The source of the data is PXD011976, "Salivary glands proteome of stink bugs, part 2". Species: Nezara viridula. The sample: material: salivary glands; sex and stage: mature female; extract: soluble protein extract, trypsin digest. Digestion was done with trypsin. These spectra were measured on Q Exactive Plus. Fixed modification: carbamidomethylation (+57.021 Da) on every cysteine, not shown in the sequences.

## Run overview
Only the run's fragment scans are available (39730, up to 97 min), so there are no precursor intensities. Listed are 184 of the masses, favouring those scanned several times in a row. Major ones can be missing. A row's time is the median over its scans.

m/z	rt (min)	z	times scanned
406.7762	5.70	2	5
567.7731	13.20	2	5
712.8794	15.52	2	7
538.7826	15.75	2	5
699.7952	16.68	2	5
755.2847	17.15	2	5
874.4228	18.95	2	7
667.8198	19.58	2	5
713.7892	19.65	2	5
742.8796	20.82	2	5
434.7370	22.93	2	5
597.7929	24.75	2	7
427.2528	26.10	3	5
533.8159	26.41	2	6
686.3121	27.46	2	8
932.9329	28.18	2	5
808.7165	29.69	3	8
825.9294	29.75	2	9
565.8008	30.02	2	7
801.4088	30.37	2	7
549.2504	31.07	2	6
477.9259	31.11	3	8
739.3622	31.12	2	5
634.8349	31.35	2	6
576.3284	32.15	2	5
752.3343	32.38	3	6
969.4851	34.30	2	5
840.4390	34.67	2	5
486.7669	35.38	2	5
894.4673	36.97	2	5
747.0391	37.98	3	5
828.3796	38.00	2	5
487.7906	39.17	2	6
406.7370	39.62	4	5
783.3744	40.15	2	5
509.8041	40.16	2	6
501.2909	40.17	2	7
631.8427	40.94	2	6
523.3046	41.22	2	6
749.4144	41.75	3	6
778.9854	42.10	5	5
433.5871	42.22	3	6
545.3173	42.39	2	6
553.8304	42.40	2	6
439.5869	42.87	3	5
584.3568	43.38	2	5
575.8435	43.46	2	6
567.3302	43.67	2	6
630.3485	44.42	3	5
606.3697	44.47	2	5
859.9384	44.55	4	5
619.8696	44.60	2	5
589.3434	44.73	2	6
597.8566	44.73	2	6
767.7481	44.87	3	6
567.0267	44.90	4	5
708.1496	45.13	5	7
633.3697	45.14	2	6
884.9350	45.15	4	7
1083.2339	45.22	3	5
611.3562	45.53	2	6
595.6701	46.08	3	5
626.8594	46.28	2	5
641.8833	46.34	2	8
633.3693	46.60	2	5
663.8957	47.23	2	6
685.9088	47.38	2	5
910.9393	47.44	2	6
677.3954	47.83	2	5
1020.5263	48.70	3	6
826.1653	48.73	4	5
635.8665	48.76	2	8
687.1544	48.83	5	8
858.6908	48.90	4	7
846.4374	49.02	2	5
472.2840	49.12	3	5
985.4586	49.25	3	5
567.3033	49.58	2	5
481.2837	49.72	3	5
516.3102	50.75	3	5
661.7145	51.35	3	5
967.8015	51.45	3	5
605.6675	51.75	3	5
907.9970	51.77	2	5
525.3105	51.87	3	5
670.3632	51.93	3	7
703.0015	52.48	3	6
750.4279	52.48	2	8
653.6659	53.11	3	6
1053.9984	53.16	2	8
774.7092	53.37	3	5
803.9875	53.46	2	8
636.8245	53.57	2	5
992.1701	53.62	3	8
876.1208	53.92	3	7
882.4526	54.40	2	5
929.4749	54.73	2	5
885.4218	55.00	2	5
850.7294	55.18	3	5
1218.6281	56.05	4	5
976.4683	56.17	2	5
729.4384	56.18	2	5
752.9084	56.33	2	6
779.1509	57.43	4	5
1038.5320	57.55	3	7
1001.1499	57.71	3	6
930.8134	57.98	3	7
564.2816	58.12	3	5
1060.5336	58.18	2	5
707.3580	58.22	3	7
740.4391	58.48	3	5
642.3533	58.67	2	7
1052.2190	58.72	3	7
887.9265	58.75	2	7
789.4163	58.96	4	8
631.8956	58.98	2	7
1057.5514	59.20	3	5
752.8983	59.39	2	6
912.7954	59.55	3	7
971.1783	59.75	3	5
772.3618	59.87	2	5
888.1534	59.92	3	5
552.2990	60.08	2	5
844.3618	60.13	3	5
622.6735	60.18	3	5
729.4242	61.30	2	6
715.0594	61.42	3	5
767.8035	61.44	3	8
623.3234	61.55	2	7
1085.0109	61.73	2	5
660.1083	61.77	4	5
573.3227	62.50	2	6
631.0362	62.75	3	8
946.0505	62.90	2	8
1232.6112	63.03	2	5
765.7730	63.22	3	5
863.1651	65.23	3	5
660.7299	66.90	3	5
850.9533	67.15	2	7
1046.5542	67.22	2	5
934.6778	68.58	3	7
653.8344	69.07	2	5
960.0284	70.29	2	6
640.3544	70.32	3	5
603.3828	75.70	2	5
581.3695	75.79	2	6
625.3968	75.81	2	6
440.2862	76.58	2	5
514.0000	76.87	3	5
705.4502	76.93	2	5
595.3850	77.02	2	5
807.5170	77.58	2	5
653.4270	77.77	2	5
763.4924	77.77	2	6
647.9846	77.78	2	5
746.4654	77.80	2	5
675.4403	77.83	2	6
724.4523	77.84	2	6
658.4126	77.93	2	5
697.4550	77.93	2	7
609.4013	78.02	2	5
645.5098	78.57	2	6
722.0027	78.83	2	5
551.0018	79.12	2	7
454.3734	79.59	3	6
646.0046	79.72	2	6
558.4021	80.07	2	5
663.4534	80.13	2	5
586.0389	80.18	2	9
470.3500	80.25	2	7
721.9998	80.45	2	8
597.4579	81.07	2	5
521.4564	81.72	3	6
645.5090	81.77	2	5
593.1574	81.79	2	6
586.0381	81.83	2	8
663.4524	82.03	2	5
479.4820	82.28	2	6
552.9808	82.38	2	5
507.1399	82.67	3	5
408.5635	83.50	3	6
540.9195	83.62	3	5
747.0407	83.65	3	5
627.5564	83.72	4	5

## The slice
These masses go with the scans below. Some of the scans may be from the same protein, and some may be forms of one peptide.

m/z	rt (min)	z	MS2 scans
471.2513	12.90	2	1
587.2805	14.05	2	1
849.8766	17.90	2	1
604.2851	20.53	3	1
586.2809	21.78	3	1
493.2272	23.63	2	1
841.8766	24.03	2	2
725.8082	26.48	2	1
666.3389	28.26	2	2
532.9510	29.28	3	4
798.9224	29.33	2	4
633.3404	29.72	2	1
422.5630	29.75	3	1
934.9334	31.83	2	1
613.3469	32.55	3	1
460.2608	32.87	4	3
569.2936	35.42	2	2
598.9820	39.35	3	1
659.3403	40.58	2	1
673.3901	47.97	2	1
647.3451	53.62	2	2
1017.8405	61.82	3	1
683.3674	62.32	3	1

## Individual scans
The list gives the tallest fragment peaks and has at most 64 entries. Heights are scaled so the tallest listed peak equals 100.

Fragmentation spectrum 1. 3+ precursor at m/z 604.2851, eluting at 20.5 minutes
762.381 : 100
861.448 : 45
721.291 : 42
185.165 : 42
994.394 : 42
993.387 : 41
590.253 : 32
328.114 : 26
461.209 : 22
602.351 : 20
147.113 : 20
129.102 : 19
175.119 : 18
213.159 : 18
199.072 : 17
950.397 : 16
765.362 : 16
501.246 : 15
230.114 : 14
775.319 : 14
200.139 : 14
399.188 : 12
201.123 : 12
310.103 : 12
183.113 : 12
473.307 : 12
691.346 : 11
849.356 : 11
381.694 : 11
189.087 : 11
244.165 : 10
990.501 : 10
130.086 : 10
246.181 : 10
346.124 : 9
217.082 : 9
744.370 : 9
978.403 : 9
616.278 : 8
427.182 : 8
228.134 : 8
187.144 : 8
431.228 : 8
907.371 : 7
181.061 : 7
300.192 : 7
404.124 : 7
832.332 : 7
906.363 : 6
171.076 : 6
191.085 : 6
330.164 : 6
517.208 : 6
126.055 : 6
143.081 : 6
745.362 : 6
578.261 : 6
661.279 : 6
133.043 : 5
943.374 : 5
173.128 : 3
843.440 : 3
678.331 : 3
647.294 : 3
Top candidate: KTCTSIAVTQMEGNDR - 99%
Explained peaks:
immonium C(cam): 133.043
y1: 175.119
b7²⁺: 381.694
b8²⁺: 431.228
y4: 461.209
b5: 578.261
y5: 590.253
b6: 691.346
y6: 721.291
b7-H2O: 744.370
b7: 762.381
y7-NH3: 832.332
b8-H2O: 843.440
y7: 849.356
b8: 861.448
y8: 950.397
Likely co-fragmented peptide: VLSMNCPCPK [z=2] - y1 147.113, b2 213.159, y2 244.165, b3 300.192, y4 501.246, y5 661.279, y6 775.319, y7 906.363, y8 993.387

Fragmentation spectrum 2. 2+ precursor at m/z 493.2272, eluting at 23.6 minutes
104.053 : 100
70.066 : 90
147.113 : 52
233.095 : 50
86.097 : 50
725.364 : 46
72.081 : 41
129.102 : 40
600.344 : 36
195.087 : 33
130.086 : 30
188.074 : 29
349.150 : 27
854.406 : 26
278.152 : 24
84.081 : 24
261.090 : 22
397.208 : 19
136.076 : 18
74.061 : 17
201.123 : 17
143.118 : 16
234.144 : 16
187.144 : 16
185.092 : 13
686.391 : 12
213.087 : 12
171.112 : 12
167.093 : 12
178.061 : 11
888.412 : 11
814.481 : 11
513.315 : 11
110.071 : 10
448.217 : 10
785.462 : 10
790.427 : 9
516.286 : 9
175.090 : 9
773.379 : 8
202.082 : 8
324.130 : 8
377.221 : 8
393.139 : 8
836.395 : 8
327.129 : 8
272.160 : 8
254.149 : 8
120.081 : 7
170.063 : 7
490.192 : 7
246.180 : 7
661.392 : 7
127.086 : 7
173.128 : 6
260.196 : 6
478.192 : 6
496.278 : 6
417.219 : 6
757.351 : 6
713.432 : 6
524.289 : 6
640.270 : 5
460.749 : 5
Top candidate: MESNFVMK - 99%
Explained peaks:
immonium V: 72.081
immonium K-NH3: 84.081
immonium M: 104.053
immonium F: 120.081
y1-H2O: 129.102
y1-NH3: 130.086
y1: 147.113
a2: 233.095
b2: 261.090
y2: 278.152
SNF internal: 349.150
y3: 377.221
SNFV internal: 448.217
ESNF internal: 478.192
y4: 524.289
y6: 725.364
y7-H2O: 836.395
y7: 854.406
Likely co-fragmented peptide: AVTISGAPIR [z=2] - b2 171.112, b3 272.160, y5 513.315, y6 600.344, y7 713.432, y8 814.481

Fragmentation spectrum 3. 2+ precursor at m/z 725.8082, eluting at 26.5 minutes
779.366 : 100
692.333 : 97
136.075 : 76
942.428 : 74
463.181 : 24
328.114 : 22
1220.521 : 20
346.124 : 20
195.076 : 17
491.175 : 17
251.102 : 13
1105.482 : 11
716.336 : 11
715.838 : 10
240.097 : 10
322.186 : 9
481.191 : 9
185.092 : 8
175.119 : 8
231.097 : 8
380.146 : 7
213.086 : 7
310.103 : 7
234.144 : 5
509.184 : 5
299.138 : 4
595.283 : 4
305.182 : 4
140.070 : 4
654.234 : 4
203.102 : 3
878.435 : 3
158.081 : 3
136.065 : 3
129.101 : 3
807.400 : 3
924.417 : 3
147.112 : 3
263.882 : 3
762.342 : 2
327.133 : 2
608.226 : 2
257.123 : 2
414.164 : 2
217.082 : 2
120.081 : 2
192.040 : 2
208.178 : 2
Top candidate: ETDYYSPSGEFR - 99%
Explained peaks:
immonium F: 120.081
immonium Y: 136.075
y1: 175.119
SP internal: 185.092
a2: 203.102
b2-H2O: 213.086
TD internal: 217.082
b2: 231.097
YS internal: 251.102
YY-CO internal: 299.138
y2: 322.186
YY internal: 327.133
b3-H2O: 328.114
b3: 346.124
TDY internal: 380.146
YYS internal: 414.164
a4: 481.191
b4-H2O: 491.175
b4: 509.184
y5: 595.283
b5-H2O: 654.234
y6: 692.333
y7-NH3: 762.342
y7: 779.366
y8-H2O: 924.417
y8: 942.428
y9: 1105.482
y10: 1220.521

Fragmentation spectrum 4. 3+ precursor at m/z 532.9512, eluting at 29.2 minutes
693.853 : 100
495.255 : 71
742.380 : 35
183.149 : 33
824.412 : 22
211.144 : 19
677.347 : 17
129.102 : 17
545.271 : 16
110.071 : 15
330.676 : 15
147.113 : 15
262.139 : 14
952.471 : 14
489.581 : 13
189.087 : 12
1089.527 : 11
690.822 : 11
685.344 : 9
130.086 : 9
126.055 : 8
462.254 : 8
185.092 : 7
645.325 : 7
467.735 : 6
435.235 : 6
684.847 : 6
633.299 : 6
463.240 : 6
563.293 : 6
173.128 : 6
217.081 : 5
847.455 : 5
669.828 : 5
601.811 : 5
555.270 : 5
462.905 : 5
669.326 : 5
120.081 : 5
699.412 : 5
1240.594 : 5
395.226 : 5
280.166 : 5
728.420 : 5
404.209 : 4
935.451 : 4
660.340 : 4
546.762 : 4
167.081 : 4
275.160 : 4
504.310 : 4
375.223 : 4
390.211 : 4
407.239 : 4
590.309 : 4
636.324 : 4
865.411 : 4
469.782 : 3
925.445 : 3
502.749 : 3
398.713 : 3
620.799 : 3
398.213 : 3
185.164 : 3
Top candidate: IPPSIHQFSQSLDK - 99%
Explained peaks:
immonium H: 110.071
immonium F: 120.081
y1-H2O: 129.102
y1-NH3: 130.086
y1: 147.113
PS-H2O internal: 167.081
a2: 183.149
PS internal: 185.092
b2: 211.144
y2: 262.139
y3: 375.223
b4: 395.226
PSIH internal: 435.235
y4: 462.254
y12³⁺: 462.905
y12³⁺ M+1: 463.240
y8-H2O²⁺: 467.735
y13³⁺: 495.255
y9²⁺: 545.271
PSIHQ internal: 563.293
y5: 590.309
y10²⁺: 601.811
y11-H2O²⁺: 636.324
y11²⁺: 645.325
y6: 677.347
y12-H2O²⁺: 684.847
y12-NH3²⁺: 685.344
y12²⁺: 693.853
y13²⁺: 742.380
y7: 824.412
y8-NH3: 935.451
y8: 952.471
y9: 1089.527

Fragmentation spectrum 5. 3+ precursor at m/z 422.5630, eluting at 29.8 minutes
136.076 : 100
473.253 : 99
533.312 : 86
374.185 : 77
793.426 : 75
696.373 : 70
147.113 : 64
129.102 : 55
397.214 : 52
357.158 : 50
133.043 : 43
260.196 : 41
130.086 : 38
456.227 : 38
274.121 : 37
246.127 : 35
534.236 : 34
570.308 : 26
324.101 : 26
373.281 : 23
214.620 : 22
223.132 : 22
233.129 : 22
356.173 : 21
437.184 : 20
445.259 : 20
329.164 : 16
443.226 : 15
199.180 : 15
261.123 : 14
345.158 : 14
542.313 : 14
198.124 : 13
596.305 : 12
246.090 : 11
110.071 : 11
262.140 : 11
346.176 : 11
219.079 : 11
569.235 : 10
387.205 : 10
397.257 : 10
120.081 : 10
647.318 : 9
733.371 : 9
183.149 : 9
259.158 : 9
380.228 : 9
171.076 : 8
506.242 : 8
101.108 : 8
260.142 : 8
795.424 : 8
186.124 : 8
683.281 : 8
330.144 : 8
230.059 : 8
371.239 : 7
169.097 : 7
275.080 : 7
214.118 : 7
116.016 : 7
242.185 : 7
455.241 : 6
Top candidate: KMNVPYCIIK - 99%
Explained peaks:
a1: 101.108
y1-H2O: 129.102
y1-NH3: 130.086
immonium C(cam): 133.043
immonium Y: 136.076
y1: 147.113
NV-CO internal: 186.124
NV internal: 214.118
PY-CO internal: 233.129
y2-H2O: 242.185
MN internal: 246.090
CI-CO internal: 246.127
b2: 260.142
y2: 260.196
PY internal: 261.123
CI internal: 274.121
YC internal: 324.101
MNV internal: 345.158
b3-H2O: 356.173
b3-NH3: 357.158
y3: 373.281
b3: 374.185
CII internal: 387.205
y6²⁺: 397.214
YCI internal: 437.184
a4: 445.259
b4-H2O: 455.241
b4-NH3: 456.227
b4: 473.253
y4: 533.312
PYCI internal: 534.236
a5: 542.313
b5: 570.308
PYCII internal: 647.318
y5: 696.373
b6: 733.371
y6: 793.426

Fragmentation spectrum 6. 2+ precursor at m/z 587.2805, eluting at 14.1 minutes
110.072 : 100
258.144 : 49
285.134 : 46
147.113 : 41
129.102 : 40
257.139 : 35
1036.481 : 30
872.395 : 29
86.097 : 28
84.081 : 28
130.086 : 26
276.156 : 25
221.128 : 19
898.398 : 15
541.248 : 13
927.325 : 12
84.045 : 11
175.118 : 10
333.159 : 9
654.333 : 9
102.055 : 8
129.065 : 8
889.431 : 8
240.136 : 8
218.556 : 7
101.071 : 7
Top candidate: HFQQIEDEK - 99%
Explained peaks:
immonium E-H2O: 84.045
immonium K-NH3: 84.081
immonium L/I: 86.097
immonium Q: 101.071
immonium E: 102.055
immonium H: 110.072
y1-H2O: 129.102
y1-NH3: 130.086
y1: 147.113
a2: 257.139
y2-H2O: 258.144
y2: 276.156
b2: 285.134
b4: 541.248
b5: 654.333
y7-NH3: 872.395
y7: 889.431
b7: 898.398
y8: 1036.481

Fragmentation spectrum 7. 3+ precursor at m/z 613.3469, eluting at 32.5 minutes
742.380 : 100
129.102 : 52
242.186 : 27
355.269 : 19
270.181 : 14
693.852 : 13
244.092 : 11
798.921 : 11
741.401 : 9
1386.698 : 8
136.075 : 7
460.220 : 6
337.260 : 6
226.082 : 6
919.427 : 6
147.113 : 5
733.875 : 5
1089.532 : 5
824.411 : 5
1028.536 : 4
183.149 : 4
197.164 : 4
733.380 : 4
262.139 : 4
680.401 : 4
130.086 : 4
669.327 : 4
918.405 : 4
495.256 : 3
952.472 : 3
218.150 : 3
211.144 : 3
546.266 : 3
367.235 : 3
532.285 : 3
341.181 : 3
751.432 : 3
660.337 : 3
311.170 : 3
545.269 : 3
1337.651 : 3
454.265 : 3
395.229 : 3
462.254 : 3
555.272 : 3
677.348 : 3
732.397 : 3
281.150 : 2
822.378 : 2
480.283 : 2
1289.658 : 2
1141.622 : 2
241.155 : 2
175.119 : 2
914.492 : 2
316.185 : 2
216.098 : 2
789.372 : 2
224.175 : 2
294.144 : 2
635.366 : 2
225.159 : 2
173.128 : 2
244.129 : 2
Against scan 4, this peptide measures about 241.19 Da heavier. The peaks in common include scan 4's y6, y7, y8, y9, y9²⁺, y12²⁺, y13²⁺ and y13³⁺.
Top candidate: LKIPPSIHQFSQSLDK - 99%
Explained peaks:
y1-H2O: 129.102
y1-NH3: 130.086
y1: 147.113
IP-CO internal: 183.149
IP internal: 211.144
SQ internal: 216.098
b4-NH3²⁺: 218.150
b2-H2O: 224.175
b2-NH3: 225.159
b2: 242.186
y2-H2O: 244.129
y2: 262.139
b3-H2O: 337.260
b3: 355.269
IPPS internal: 395.229
y4: 462.254
y13³⁺: 495.256
PPSIH internal: 532.285
y9²⁺: 545.269
y6: 677.348
y12²⁺: 693.852
b13²⁺: 732.397
y13-H2O²⁺: 733.380
y13²⁺: 742.380
y14²⁺: 798.921
y7: 824.411
y8: 952.472
y9: 1089.532
y12: 1386.698

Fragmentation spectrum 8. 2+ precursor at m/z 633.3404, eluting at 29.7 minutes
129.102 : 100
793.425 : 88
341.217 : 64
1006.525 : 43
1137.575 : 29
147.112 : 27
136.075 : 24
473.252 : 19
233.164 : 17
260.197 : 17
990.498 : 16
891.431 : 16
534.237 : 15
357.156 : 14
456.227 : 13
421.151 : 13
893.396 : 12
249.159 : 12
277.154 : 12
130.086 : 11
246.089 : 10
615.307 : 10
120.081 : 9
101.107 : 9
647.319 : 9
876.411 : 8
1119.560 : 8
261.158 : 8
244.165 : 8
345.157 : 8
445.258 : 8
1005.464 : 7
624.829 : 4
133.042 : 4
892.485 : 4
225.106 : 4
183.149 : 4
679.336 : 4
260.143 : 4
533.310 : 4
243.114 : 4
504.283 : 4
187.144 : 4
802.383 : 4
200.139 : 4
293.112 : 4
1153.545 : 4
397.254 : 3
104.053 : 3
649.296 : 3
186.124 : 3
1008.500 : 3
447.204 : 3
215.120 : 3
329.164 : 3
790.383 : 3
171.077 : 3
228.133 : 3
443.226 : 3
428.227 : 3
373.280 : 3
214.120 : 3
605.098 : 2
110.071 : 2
Same neutral mass as scan 5, in a different charge state and at about the same time. The peaks in common include that scan's b2, b4, y1, y2, y3, y4 and y6.
Top candidate: KMNVPYCIIK - 99%
Explained peaks:
a1: 101.107
immonium M: 104.053
y1-H2O: 129.102
y1-NH3: 130.086
immonium C(cam): 133.042
immonium Y: 136.075
y1: 147.112
NV-CO internal: 186.124
NV internal: 214.120
b2-NH3: 243.114
MN internal: 246.089
b2: 260.143
y2: 260.197
MNV internal: 345.157
b3-NH3: 357.156
y3: 373.280
PYC internal: 421.151
a4: 445.258
b7²⁺: 447.204
b4-NH3: 456.227
b4: 473.252
y4: 533.310
PYCI internal: 534.237
p-NH3²⁺: 624.829
PYCII internal: 647.319
y5-NH3: 679.336
y6: 793.425
y7: 892.485
b7: 893.396
y8: 1006.525
b9: 1119.560
y9: 1137.575

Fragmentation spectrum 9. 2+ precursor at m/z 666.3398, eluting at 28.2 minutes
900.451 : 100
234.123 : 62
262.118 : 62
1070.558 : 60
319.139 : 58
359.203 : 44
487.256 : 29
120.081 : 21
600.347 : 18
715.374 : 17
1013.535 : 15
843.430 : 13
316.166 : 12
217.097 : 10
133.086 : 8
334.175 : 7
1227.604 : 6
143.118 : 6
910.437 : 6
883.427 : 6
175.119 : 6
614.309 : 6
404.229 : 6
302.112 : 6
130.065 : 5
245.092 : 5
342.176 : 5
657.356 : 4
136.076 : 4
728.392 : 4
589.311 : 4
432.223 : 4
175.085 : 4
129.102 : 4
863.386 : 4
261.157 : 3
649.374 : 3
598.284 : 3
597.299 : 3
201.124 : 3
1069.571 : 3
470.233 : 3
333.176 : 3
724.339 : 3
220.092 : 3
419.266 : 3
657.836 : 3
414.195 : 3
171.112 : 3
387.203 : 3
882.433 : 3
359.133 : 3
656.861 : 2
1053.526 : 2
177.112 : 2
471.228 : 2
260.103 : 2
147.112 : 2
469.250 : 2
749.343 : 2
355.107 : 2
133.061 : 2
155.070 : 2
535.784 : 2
Top candidate: NFGIGQDIQPSR - 99%
Explained peaks:
immonium F: 120.081
GI-CO internal: 143.118
GI internal: 171.112
y1: 175.119
a2: 234.123
b2-NH3: 245.092
b2: 262.118
b3-NH3: 302.112
b3: 319.139
y3-NH3: 342.176
y3: 359.203
a4: 404.229
IGQD internal: 414.195
b4: 432.223
y4-H2O: 469.250
y4-NH3: 470.233
y10²⁺: 535.784
y5: 600.347
y6: 715.374
y7: 843.430
y8-H2O: 882.433
y8-NH3: 883.427
y8: 900.451
y9: 1013.535
y10-NH3: 1053.526
y10: 1070.558

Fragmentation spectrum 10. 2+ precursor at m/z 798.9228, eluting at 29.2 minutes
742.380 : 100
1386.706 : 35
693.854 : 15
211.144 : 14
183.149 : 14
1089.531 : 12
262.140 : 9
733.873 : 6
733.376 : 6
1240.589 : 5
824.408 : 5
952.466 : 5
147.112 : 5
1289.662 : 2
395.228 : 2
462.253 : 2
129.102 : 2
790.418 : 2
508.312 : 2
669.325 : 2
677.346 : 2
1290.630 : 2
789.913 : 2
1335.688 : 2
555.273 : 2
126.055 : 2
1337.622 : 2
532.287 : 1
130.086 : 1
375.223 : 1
The same neutral mass as scan 4, in a different charge state and at about the same time. Shared peaks include that scan's y3, y4, y6, y7, y8, y9, y12²⁺ and y13²⁺.
Top candidate: IPPSIHQFSQSLDK - 99%
Explained peaks:
y1-H2O: 129.102
y1-NH3: 130.086
y1: 147.112
a2: 183.149
b2: 211.144
y2: 262.140
y3: 375.223
b4: 395.228
y4: 462.253
b5: 508.312
PPSIH internal: 532.287
y6: 677.346
y12²⁺: 693.854
y13-H2O²⁺: 733.376
y13-NH3²⁺: 733.873
y13²⁺: 742.380
p-H2O²⁺: 789.913
p-H2O²⁺ M+1: 790.418
y7: 824.408
y8: 952.466
y9: 1089.531
y12: 1386.706

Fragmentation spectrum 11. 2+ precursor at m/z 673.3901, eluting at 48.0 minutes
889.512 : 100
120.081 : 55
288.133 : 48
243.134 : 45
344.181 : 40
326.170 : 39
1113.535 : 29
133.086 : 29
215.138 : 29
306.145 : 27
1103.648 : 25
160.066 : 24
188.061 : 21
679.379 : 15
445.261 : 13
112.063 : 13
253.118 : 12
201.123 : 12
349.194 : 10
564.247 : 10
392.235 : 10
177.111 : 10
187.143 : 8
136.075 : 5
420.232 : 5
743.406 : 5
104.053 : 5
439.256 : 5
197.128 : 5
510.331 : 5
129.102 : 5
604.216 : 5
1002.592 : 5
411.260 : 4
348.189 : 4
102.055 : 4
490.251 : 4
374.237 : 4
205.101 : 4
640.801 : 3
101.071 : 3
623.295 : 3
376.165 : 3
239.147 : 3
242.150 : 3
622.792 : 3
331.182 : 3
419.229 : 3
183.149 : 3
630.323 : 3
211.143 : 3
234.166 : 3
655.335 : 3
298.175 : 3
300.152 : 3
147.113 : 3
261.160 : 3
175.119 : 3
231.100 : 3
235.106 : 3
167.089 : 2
Top candidate: IETLPLSFANLK - 99%
Explained peaks:
immonium E: 102.055
immonium F: 120.081
y1-H2O: 129.102
y1: 147.113
LP-CO internal: 183.149
LS internal: 201.123
LP internal: 211.143
a2: 215.138
SF internal: 235.106
b2: 243.134
SFA-H2O internal: 288.133
PLS internal: 298.175
SFA internal: 306.145
b3-H2O: 326.170
y6-H2O²⁺: 331.182
b3: 344.181
LSF internal: 348.189
y3: 374.237
LPLS internal: 411.260
LSFA internal: 419.229
b4-H2O: 439.256
y8²⁺: 445.261
PLSFAN internal: 630.323
y6: 679.379
y8: 889.512
y9: 1002.592
y10: 1103.648

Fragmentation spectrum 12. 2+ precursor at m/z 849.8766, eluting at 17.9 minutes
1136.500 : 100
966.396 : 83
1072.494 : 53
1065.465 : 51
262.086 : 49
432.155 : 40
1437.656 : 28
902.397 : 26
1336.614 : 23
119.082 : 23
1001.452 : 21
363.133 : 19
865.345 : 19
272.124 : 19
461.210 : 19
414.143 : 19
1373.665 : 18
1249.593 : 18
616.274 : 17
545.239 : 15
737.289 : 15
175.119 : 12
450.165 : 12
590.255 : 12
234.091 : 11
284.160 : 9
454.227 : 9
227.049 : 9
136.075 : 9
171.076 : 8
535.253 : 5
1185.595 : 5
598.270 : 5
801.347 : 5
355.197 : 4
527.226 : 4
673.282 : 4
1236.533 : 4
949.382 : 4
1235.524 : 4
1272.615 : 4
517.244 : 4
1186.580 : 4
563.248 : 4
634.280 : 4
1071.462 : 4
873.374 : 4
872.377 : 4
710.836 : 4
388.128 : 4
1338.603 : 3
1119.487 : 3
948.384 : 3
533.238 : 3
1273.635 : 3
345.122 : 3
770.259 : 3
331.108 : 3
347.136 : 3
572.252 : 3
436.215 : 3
Against scan 1, the neutral mass is about 112.09 Da lighter. The peaks in common include that scan's y1, y4 and y5.
Top candidate: TCTSIAVTQM(ox)EGNDR - 99%
Explained peaks:
y1: 175.119
a2: 234.091
b2: 262.086
b3-H2O: 345.122
b3: 363.133
b4-H2O: 432.155
b4: 450.165
y4: 461.210
y9²⁺: 533.238
a5: 535.253
b5-H2O: 545.239
b5: 563.248
y5: 590.255
b6-H2O: 616.274
b6: 634.280
y6: 737.289
y7-CH4SO: 801.347
y7: 865.345
y8-CH4SO: 902.397
y8-H2O: 948.384
y8-H2O M+1: 949.382
y8: 966.396
y9: 1065.465
y10-NH3: 1119.487
y10: 1136.500
y11: 1249.593
y12-CH4SO: 1272.615
y12: 1336.614
y13-CH4SO: 1373.665
y13: 1437.656

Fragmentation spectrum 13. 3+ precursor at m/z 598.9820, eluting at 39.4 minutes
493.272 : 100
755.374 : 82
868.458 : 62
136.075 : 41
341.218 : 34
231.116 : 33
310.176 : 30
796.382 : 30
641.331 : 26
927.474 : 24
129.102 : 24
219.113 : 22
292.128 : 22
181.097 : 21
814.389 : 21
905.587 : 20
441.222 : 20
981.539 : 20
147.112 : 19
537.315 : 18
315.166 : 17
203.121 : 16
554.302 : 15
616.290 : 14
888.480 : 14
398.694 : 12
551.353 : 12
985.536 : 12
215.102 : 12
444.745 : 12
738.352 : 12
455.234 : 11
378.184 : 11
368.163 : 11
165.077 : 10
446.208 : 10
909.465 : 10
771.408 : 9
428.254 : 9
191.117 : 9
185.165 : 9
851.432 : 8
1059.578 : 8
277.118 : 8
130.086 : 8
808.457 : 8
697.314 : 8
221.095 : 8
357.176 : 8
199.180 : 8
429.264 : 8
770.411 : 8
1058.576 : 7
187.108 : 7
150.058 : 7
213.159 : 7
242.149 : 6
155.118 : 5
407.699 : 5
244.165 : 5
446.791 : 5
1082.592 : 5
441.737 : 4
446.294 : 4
Top candidate: VDKEGSPTLLNSLMYK - 99%
Explained peaks:
y1-H2O: 129.102
y1-NH3: 130.086
immonium Y: 136.075
y1: 147.112
a2: 187.108
b2: 215.102
y2: 310.176
KEG internal: 315.166
LLN internal: 341.218
b7²⁺: 357.176
b8-H2O²⁺: 398.694
b8²⁺: 407.699
NSLM internal: 446.208
b9-H2O²⁺: 455.234
y4: 554.302
b6: 616.290
y5: 641.331
y6-NH3: 738.352
y6: 755.374
b8-H2O: 796.382
b8: 814.389
y7-NH3: 851.432
y7: 868.458
b9-H2O: 909.465
b9: 927.474
y8: 981.539
y9: 1082.592

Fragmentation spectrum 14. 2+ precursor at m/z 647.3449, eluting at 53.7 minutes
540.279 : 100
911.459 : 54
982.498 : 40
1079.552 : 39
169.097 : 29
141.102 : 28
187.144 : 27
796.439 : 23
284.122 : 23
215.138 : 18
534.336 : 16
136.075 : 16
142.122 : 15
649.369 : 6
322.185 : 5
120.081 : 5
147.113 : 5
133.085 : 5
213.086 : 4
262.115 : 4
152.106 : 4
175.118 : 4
Top candidate: LTPADFDVLFR - 99%
Explained peaks:
immonium F: 120.081
PA-CO internal: 141.102
PA internal: 169.097
y1: 175.118
a2: 187.144
b2: 215.138
PAD internal: 284.122
y2: 322.185
y4: 534.336
y9²⁺: 540.279
y5: 649.369
y6: 796.439
y7: 911.459
y8: 982.498
y9: 1079.552

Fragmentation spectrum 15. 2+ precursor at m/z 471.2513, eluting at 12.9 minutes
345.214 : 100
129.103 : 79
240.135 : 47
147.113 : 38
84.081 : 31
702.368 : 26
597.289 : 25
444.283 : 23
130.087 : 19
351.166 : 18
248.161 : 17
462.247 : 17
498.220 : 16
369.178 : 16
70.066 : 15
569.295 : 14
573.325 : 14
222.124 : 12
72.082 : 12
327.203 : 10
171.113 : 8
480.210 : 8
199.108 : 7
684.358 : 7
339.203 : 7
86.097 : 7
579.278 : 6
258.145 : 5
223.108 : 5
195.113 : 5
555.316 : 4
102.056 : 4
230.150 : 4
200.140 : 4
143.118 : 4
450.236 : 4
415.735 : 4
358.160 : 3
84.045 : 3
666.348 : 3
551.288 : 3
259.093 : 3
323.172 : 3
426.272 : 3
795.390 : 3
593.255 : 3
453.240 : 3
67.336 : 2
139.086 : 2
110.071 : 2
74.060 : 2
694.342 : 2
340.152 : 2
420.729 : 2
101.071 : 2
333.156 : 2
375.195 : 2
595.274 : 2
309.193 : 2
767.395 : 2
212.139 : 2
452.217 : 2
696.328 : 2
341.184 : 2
Top candidate: (pyro)-QKEEVPTK - 99%
Explained peaks:
immonium P: 70.066
immonium V: 72.082
immonium T: 74.060
a1: 84.045
immonium K-NH3: 84.081
immonium Q: 101.071
immonium E: 102.056
y1-H2O: 129.103
y1-NH3: 130.087
y1: 147.113
PT-CO internal: 171.113
PT internal: 199.108
a2: 212.139
b2-H2O: 222.124
b2-NH3: 223.108
y2-H2O: 230.150
b2: 240.135
y2: 248.161
KE internal: 258.145
EE internal: 259.093
y3-H2O: 327.203
EEV-H2O internal: 340.152
a3: 341.184
y3: 345.214
b3-H2O: 351.166
EEV internal: 358.160
b3: 369.178
y7²⁺: 415.735
y4-H2O: 426.272
y4: 444.283
p-H2O²⁺: 462.247
b4-H2O: 480.210
b4: 498.220
y5-H2O: 555.316
a5: 569.295
y5: 573.325
b5-H2O: 579.278
b5: 597.289
a6: 666.348
y6-H2O: 684.358
b6: 694.342
y6: 702.368
a7: 767.395
b7: 795.390

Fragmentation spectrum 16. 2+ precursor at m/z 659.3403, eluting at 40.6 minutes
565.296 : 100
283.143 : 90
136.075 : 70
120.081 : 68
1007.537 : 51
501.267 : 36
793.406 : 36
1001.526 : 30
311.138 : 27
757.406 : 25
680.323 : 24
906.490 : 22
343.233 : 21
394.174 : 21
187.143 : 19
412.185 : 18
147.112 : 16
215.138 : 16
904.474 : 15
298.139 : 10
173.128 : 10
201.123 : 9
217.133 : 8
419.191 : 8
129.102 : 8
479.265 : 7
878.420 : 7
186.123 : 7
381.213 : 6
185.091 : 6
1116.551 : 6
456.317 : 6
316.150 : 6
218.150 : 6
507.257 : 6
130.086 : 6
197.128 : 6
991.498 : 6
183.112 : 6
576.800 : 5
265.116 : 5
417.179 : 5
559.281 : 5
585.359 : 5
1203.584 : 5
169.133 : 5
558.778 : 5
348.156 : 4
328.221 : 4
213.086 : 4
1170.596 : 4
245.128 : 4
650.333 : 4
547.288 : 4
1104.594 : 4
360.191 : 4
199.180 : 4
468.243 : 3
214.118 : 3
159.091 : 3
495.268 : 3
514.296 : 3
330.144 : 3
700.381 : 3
Top candidate: FYTLLDPSYAK - 99%
Explained peaks:
immonium F: 120.081
y1-H2O: 129.102
y1-NH3: 130.086
immonium Y: 136.075
y1: 147.112
PS internal: 185.091
TL-CO internal: 187.143
TL-H2O internal: 197.128
y2-NH3: 201.123
DP internal: 213.086
TL internal: 215.138
y2: 218.150
YT internal: 265.116
a2: 283.143
b2: 311.138
TLL internal: 328.221
PSY-H2O internal: 330.144
PSY internal: 348.156
y3: 381.213
b3-H2O: 394.174
b3: 412.185
PSYA internal: 419.191
y4: 468.243
y9-H2O²⁺: 495.268
b4-H2O: 507.257
y5-H2O: 547.288
y5: 565.296
y10-H2O²⁺: 576.800
p-H2O²⁺: 650.333
y6: 680.323
y7: 793.406
y8: 906.490
y9: 1007.537
y10: 1170.596
Likely co-fragmented peptide: LSDPFGDELPVK [z=2] - b3 316.150, y3 343.233, y4 456.317, y5 585.359, y6 700.381, y7 757.406, y8 904.474, y9 1001.526, y10 1116.551, y11 1203.584

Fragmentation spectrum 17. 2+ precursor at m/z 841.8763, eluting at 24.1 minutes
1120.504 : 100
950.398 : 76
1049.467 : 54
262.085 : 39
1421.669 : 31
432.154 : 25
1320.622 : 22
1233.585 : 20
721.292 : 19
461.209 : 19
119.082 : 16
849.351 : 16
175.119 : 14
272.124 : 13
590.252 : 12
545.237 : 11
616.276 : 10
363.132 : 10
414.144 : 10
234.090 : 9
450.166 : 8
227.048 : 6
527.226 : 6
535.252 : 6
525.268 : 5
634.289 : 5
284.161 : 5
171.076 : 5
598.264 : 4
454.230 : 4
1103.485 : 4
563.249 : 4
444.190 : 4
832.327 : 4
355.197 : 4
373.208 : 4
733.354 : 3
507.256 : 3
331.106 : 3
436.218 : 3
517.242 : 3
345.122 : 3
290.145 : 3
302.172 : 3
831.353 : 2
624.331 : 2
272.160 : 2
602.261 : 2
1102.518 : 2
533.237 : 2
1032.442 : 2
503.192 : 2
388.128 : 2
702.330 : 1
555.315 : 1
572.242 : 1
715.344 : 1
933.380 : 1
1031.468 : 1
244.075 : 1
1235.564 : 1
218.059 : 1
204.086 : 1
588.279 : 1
Compared with scan 12, this peptide measures about 16.00 Da lighter. Recurring here: scan 12's b2, b3, b4, b5, b6, y1, y4 and y5. Moved by the same mass: that scan's y6 to 721.292, y7 to 849.351, y8 to 950.398, y9 to 1049.467, y10 to 1120.504.
Top candidate: TCTSIAVTQMEGNDR - 99%
Explained peaks:
y1: 175.119
a2: 234.090
b2-H2O: 244.075
b2: 262.085
SIA internal: 272.160
TSI-H2O internal: 284.161
y2: 290.145
TSI internal: 302.172
b3-H2O: 345.122
b3: 363.132
TSIA internal: 373.208
b4-H2O: 432.154
b4: 450.166
y4: 461.209
a5: 535.252
b5-H2O: 545.237
b5: 563.249
y5-H2O: 572.242
y5: 590.252
b6-H2O: 616.276
b6: 634.289
y13-H2O²⁺: 702.330
b7-H2O: 715.344
y6: 721.292
b7: 733.354
y7-NH3: 832.327
y7: 849.351
y8-NH3: 933.380
y8: 950.398
y9-NH3: 1032.442
y9: 1049.467
y10-NH3: 1103.485
y10: 1120.504
y11: 1233.585
y12: 1320.622
y13: 1421.669

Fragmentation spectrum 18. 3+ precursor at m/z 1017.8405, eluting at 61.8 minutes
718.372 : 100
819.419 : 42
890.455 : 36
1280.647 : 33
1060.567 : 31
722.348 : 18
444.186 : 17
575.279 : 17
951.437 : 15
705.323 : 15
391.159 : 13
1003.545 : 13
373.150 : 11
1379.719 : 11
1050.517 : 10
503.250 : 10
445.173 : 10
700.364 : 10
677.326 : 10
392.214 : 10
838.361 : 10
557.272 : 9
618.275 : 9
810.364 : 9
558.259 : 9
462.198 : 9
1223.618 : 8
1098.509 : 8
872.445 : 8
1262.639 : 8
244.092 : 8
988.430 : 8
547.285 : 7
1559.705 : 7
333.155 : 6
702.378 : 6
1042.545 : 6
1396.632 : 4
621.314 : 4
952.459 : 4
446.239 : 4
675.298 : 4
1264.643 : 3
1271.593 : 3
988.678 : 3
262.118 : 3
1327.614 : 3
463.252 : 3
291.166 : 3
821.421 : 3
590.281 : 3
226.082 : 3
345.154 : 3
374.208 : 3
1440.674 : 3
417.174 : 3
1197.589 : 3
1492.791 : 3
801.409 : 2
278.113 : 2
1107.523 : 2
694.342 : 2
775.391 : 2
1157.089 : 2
Top candidate: unidentified

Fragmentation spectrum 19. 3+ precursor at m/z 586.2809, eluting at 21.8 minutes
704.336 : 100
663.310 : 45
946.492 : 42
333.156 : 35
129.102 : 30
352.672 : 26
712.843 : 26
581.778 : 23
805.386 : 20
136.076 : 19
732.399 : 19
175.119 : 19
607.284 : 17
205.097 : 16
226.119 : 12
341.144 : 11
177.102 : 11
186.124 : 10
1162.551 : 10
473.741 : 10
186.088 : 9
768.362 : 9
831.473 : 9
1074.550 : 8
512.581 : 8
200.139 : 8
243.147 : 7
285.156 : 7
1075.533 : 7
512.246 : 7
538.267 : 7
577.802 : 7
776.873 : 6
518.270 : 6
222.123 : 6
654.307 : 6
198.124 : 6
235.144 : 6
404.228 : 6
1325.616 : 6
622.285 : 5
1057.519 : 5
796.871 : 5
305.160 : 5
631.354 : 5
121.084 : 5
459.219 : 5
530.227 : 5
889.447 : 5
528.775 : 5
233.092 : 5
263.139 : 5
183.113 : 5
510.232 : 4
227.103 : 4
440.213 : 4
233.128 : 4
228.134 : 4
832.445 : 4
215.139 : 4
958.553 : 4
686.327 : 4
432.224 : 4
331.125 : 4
Top candidate: FGQVYSEGGKPPGYDR - 99%
Explained peaks:
immonium Y: 136.076
y1: 175.119
a2: 177.102
GQ internal: 186.088
GK internal: 186.124
QV-CO internal: 200.139
b2: 205.097
QV internal: 228.134
VY-CO internal: 235.144
GGK internal: 243.147
VY internal: 263.139
GQV internal: 285.156
a3: 305.160
SEGG internal: 331.125
b3: 333.156
y6²⁺: 352.672
a4: 404.228
b4: 432.224
y9²⁺: 473.741
y4: 510.232
PPGYD internal: 530.227
y10²⁺: 538.267
y11²⁺: 581.778
y5: 607.284
y12-H2O²⁺: 654.307
y12²⁺: 663.310
y6-H2O: 686.327
y6: 704.336
y13²⁺: 712.843
y14-NH3²⁺: 768.362
y14²⁺: 776.873
y15-NH3²⁺: 796.871
y15²⁺: 805.386
y8: 889.447
y11: 1162.551
y12: 1325.616

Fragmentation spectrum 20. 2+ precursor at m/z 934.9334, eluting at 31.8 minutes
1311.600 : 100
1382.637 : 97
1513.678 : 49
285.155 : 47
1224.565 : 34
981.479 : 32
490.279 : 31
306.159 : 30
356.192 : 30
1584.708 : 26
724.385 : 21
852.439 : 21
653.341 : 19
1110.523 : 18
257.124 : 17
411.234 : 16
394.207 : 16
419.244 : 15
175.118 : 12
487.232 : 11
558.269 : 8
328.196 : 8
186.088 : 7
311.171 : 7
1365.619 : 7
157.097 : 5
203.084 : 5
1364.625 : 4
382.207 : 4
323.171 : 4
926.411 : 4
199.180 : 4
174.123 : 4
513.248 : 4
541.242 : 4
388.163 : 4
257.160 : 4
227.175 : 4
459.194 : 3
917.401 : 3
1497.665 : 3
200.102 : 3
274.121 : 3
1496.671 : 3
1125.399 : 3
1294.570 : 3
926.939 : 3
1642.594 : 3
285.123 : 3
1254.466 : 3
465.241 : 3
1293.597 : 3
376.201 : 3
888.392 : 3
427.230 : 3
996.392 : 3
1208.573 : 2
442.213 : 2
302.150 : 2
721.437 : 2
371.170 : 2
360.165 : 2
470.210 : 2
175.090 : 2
Top candidate: VGQAMASNEEQAYAIMR - 99%
Explained peaks:
b2: 157.097
AM-CO internal: 175.090
y1: 175.118
GQ internal: 186.088
QA internal: 200.102
AM internal: 203.084
GQA internal: 257.124
a3: 257.160
AMA internal: 274.121
b3: 285.155
y2: 306.159
a4: 328.196
b4: 356.192
GQAM internal: 388.163
y3: 419.244
b5-NH3: 470.210
b5: 487.232
y4: 490.279
b6-NH3: 541.242
b6: 558.269
y5: 653.341
y6: 724.385
y7: 852.439
b9: 888.392
y8: 981.479
y9: 1110.523
y10: 1224.565
y11-H2O: 1293.597
y11-NH3: 1294.570
y11: 1311.600
y12-H2O: 1364.625
y12-NH3: 1365.619
y12: 1382.637
y13: 1513.678
y14: 1584.708

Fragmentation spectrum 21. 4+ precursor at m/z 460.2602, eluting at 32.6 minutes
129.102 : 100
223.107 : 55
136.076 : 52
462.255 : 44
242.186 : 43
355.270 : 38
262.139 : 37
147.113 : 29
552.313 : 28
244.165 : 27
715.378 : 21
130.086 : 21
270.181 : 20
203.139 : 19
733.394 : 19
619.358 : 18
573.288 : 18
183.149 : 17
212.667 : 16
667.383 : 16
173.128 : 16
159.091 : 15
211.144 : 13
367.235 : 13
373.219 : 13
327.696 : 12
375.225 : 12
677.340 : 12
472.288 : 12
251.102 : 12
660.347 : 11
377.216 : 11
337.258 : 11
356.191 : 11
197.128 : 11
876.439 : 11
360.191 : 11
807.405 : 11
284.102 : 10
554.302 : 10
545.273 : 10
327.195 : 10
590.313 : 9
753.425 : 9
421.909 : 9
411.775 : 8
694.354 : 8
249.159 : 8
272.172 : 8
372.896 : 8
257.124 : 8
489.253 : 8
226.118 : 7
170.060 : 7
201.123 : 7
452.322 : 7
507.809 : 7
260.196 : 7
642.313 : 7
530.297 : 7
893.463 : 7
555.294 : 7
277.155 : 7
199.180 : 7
The same neutral mass as scan 7, in a different charge state and at about the same time. Recurring here: that scan's b2, b3, y1, y2, y4, y6 and y9²⁺.
Top candidate: LKIPPSIHQFSQSLDK - 99%
Explained peaks:
y1-H2O: 129.102
y1-NH3: 130.086
y1: 147.113
b2: 242.186
y2: 262.139
b3-H2O: 337.258
b3: 355.270
y3: 375.225
b4: 452.322
y4: 462.255
b9²⁺: 507.809
y9²⁺: 545.273
y5-NH3: 573.288
y5: 590.313
PPSIHQ internal: 660.347
y6: 677.340

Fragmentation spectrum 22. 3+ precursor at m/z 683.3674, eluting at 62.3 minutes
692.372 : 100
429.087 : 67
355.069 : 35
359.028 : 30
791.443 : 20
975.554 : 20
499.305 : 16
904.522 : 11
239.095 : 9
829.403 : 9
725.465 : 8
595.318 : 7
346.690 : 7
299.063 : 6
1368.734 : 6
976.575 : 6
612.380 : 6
Top candidate: DSGSGLVAAAMIAIVPGYISR - 90%
Explained peaks:
y6²⁺: 346.690
y5: 595.318
y6: 692.372
y7: 791.443
b10: 829.403
y8: 904.522
y9: 975.554

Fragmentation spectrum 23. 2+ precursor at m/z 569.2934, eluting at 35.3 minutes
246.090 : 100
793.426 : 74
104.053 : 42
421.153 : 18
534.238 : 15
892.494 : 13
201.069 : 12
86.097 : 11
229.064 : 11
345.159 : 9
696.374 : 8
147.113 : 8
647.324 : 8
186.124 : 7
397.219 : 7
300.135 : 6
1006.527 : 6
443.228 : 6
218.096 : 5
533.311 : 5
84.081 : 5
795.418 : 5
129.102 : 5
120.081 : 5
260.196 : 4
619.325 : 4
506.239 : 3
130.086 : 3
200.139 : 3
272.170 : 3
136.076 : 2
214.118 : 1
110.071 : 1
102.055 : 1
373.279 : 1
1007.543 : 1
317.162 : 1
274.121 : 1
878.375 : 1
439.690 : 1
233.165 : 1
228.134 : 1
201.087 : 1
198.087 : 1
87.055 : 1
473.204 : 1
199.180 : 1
Compared with scan 8, this peptide measures about 128.09 Da lighter. The peaks in common include scan 8's y1, y2, y3, y4, y6 and y7. Moved by the same mass: scan 8's b4 to 345.159 (b3 here).
Top candidate: MNVPYCIIK - 99%
Explained peaks:
immonium K-NH3: 84.081
immonium L/I: 86.097
immonium N: 87.055
immonium M: 104.053
y1-H2O: 129.102
y1-NH3: 130.086
immonium Y: 136.076
y1: 147.113
NV-CO internal: 186.124
NV internal: 214.118
a2: 218.096
b2-NH3: 229.064
b2: 246.090
y2: 260.196
CI internal: 274.121
a3: 317.162
b3: 345.159
y3: 373.279
y6²⁺: 397.219
PYC internal: 421.153
y4: 533.311
PYCI internal: 534.238
PYCII internal: 647.324
y5: 696.374
y6: 793.426
y7: 892.494

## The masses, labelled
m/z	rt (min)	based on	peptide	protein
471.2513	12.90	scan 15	(pyro)-QKEEVPTK	60S ribosomal protein L7a (A0A9P0H139)
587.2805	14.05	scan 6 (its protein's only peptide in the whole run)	HFQQIEDEK	TOG domain-containing protein (A0A9P0H0R0) (rests on one peptide)
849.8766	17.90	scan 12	TCTSIAVTQM(ox)EGNDR	60S ribosomal protein L7a (A0A9P0H139)
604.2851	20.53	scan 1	KTCTSIAVTQMEGNDR	60S ribosomal protein L7a (A0A9P0H139)
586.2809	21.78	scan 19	FGQVYSEGGKPPGYDR	Dolichyl-diphosphooligosaccharide--protein glycosyltransferase subunit STT3A (A0A9P0HAR9)
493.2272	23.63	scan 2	MESNFVMK	Dolichyl-diphosphooligosaccharide--protein glycosyltransferase subunit STT3A (A0A9P0HAR9)
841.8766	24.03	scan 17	TCTSIAVTQMEGNDR	60S ribosomal protein L7a (A0A9P0H139)
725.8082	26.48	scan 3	ETDYYSPSGEFR	Dolichyl-diphosphooligosaccharide--protein glycosyltransferase subunit STT3A (A0A9P0HAR9)
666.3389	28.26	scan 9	NFGIGQDIQPSR	60S ribosomal protein L7a (A0A9P0H139)
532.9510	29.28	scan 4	IPPSIHQFSQSLDK	60S ribosomal protein L7a (A0A9P0H139)
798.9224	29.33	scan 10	IPPSIHQFSQSLDK	60S ribosomal protein L7a (A0A9P0H139)
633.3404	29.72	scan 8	KMNVPYCIIK	60S ribosomal protein L7a (A0A9P0H139)
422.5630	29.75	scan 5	KMNVPYCIIK	60S ribosomal protein L7a (A0A9P0H139)
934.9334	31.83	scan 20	VGQAMASNEEQAYAIMR	Dolichyl-diphosphooligosaccharide--protein glycosyltransferase subunit STT3A (A0A9P0HAR9)
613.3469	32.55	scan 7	LKIPPSIHQFSQSLDK	60S ribosomal protein L7a (A0A9P0H139)
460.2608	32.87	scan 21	LKIPPSIHQFSQSLDK	60S ribosomal protein L7a (A0A9P0H139)
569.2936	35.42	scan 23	MNVPYCIIK	60S ribosomal protein L7a (A0A9P0H139)
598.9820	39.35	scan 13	VDKEGSPTLLNSLMYK	Dolichyl-diphosphooligosaccharide--protein glycosyltransferase subunit STT3A (A0A9P0HAR9)
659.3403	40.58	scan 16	FYTLLDPSYAK	Dolichyl-diphosphooligosaccharide--protein glycosyltransferase subunit STT3A (A0A9P0HAR9)
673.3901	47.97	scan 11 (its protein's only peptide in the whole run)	IETLPLSFANLK	Leucine-rich repeat-containing protein 59 (A0A9P0E4J6) (rests on one peptide)
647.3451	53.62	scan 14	LTPADFDVLFR	Dolichyl-diphosphooligosaccharide--protein glycosyltransferase subunit STT3A (A0A9P0HAR9)
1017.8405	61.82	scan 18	unknown	-
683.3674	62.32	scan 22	DSGSGLVAAAMIAIVPGYISR	Dolichyl-diphosphooligosaccharide--protein glycosyltransferase subunit STT3A (A0A9P0HAR9)

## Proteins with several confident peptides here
- Scans 1, 4, 5, 7, 8, 9, 10, 12, 15, 17, 21 and 23: 8 peptides of 60S ribosomal protein L7a (NEZAVI_LOCUS724, A0A9P0H139). These scans cover residues 40-51, 76-91, 126-133, 178-187 and 199-214 of its 268 residues.
- Scans 2, 3, 13, 14, 16, 19, 20 and 22: 8 peptides of Dolichyl-diphosphooligosaccharide--protein glycosyltransferase subunit STT3A (NEZAVI_LOCUS8155, A0A9P0HAR9). These scans cover residues 142-162, 292-302, 332-342, 448-455, 557-573, 616-643 and 649-664 of its 704 residues.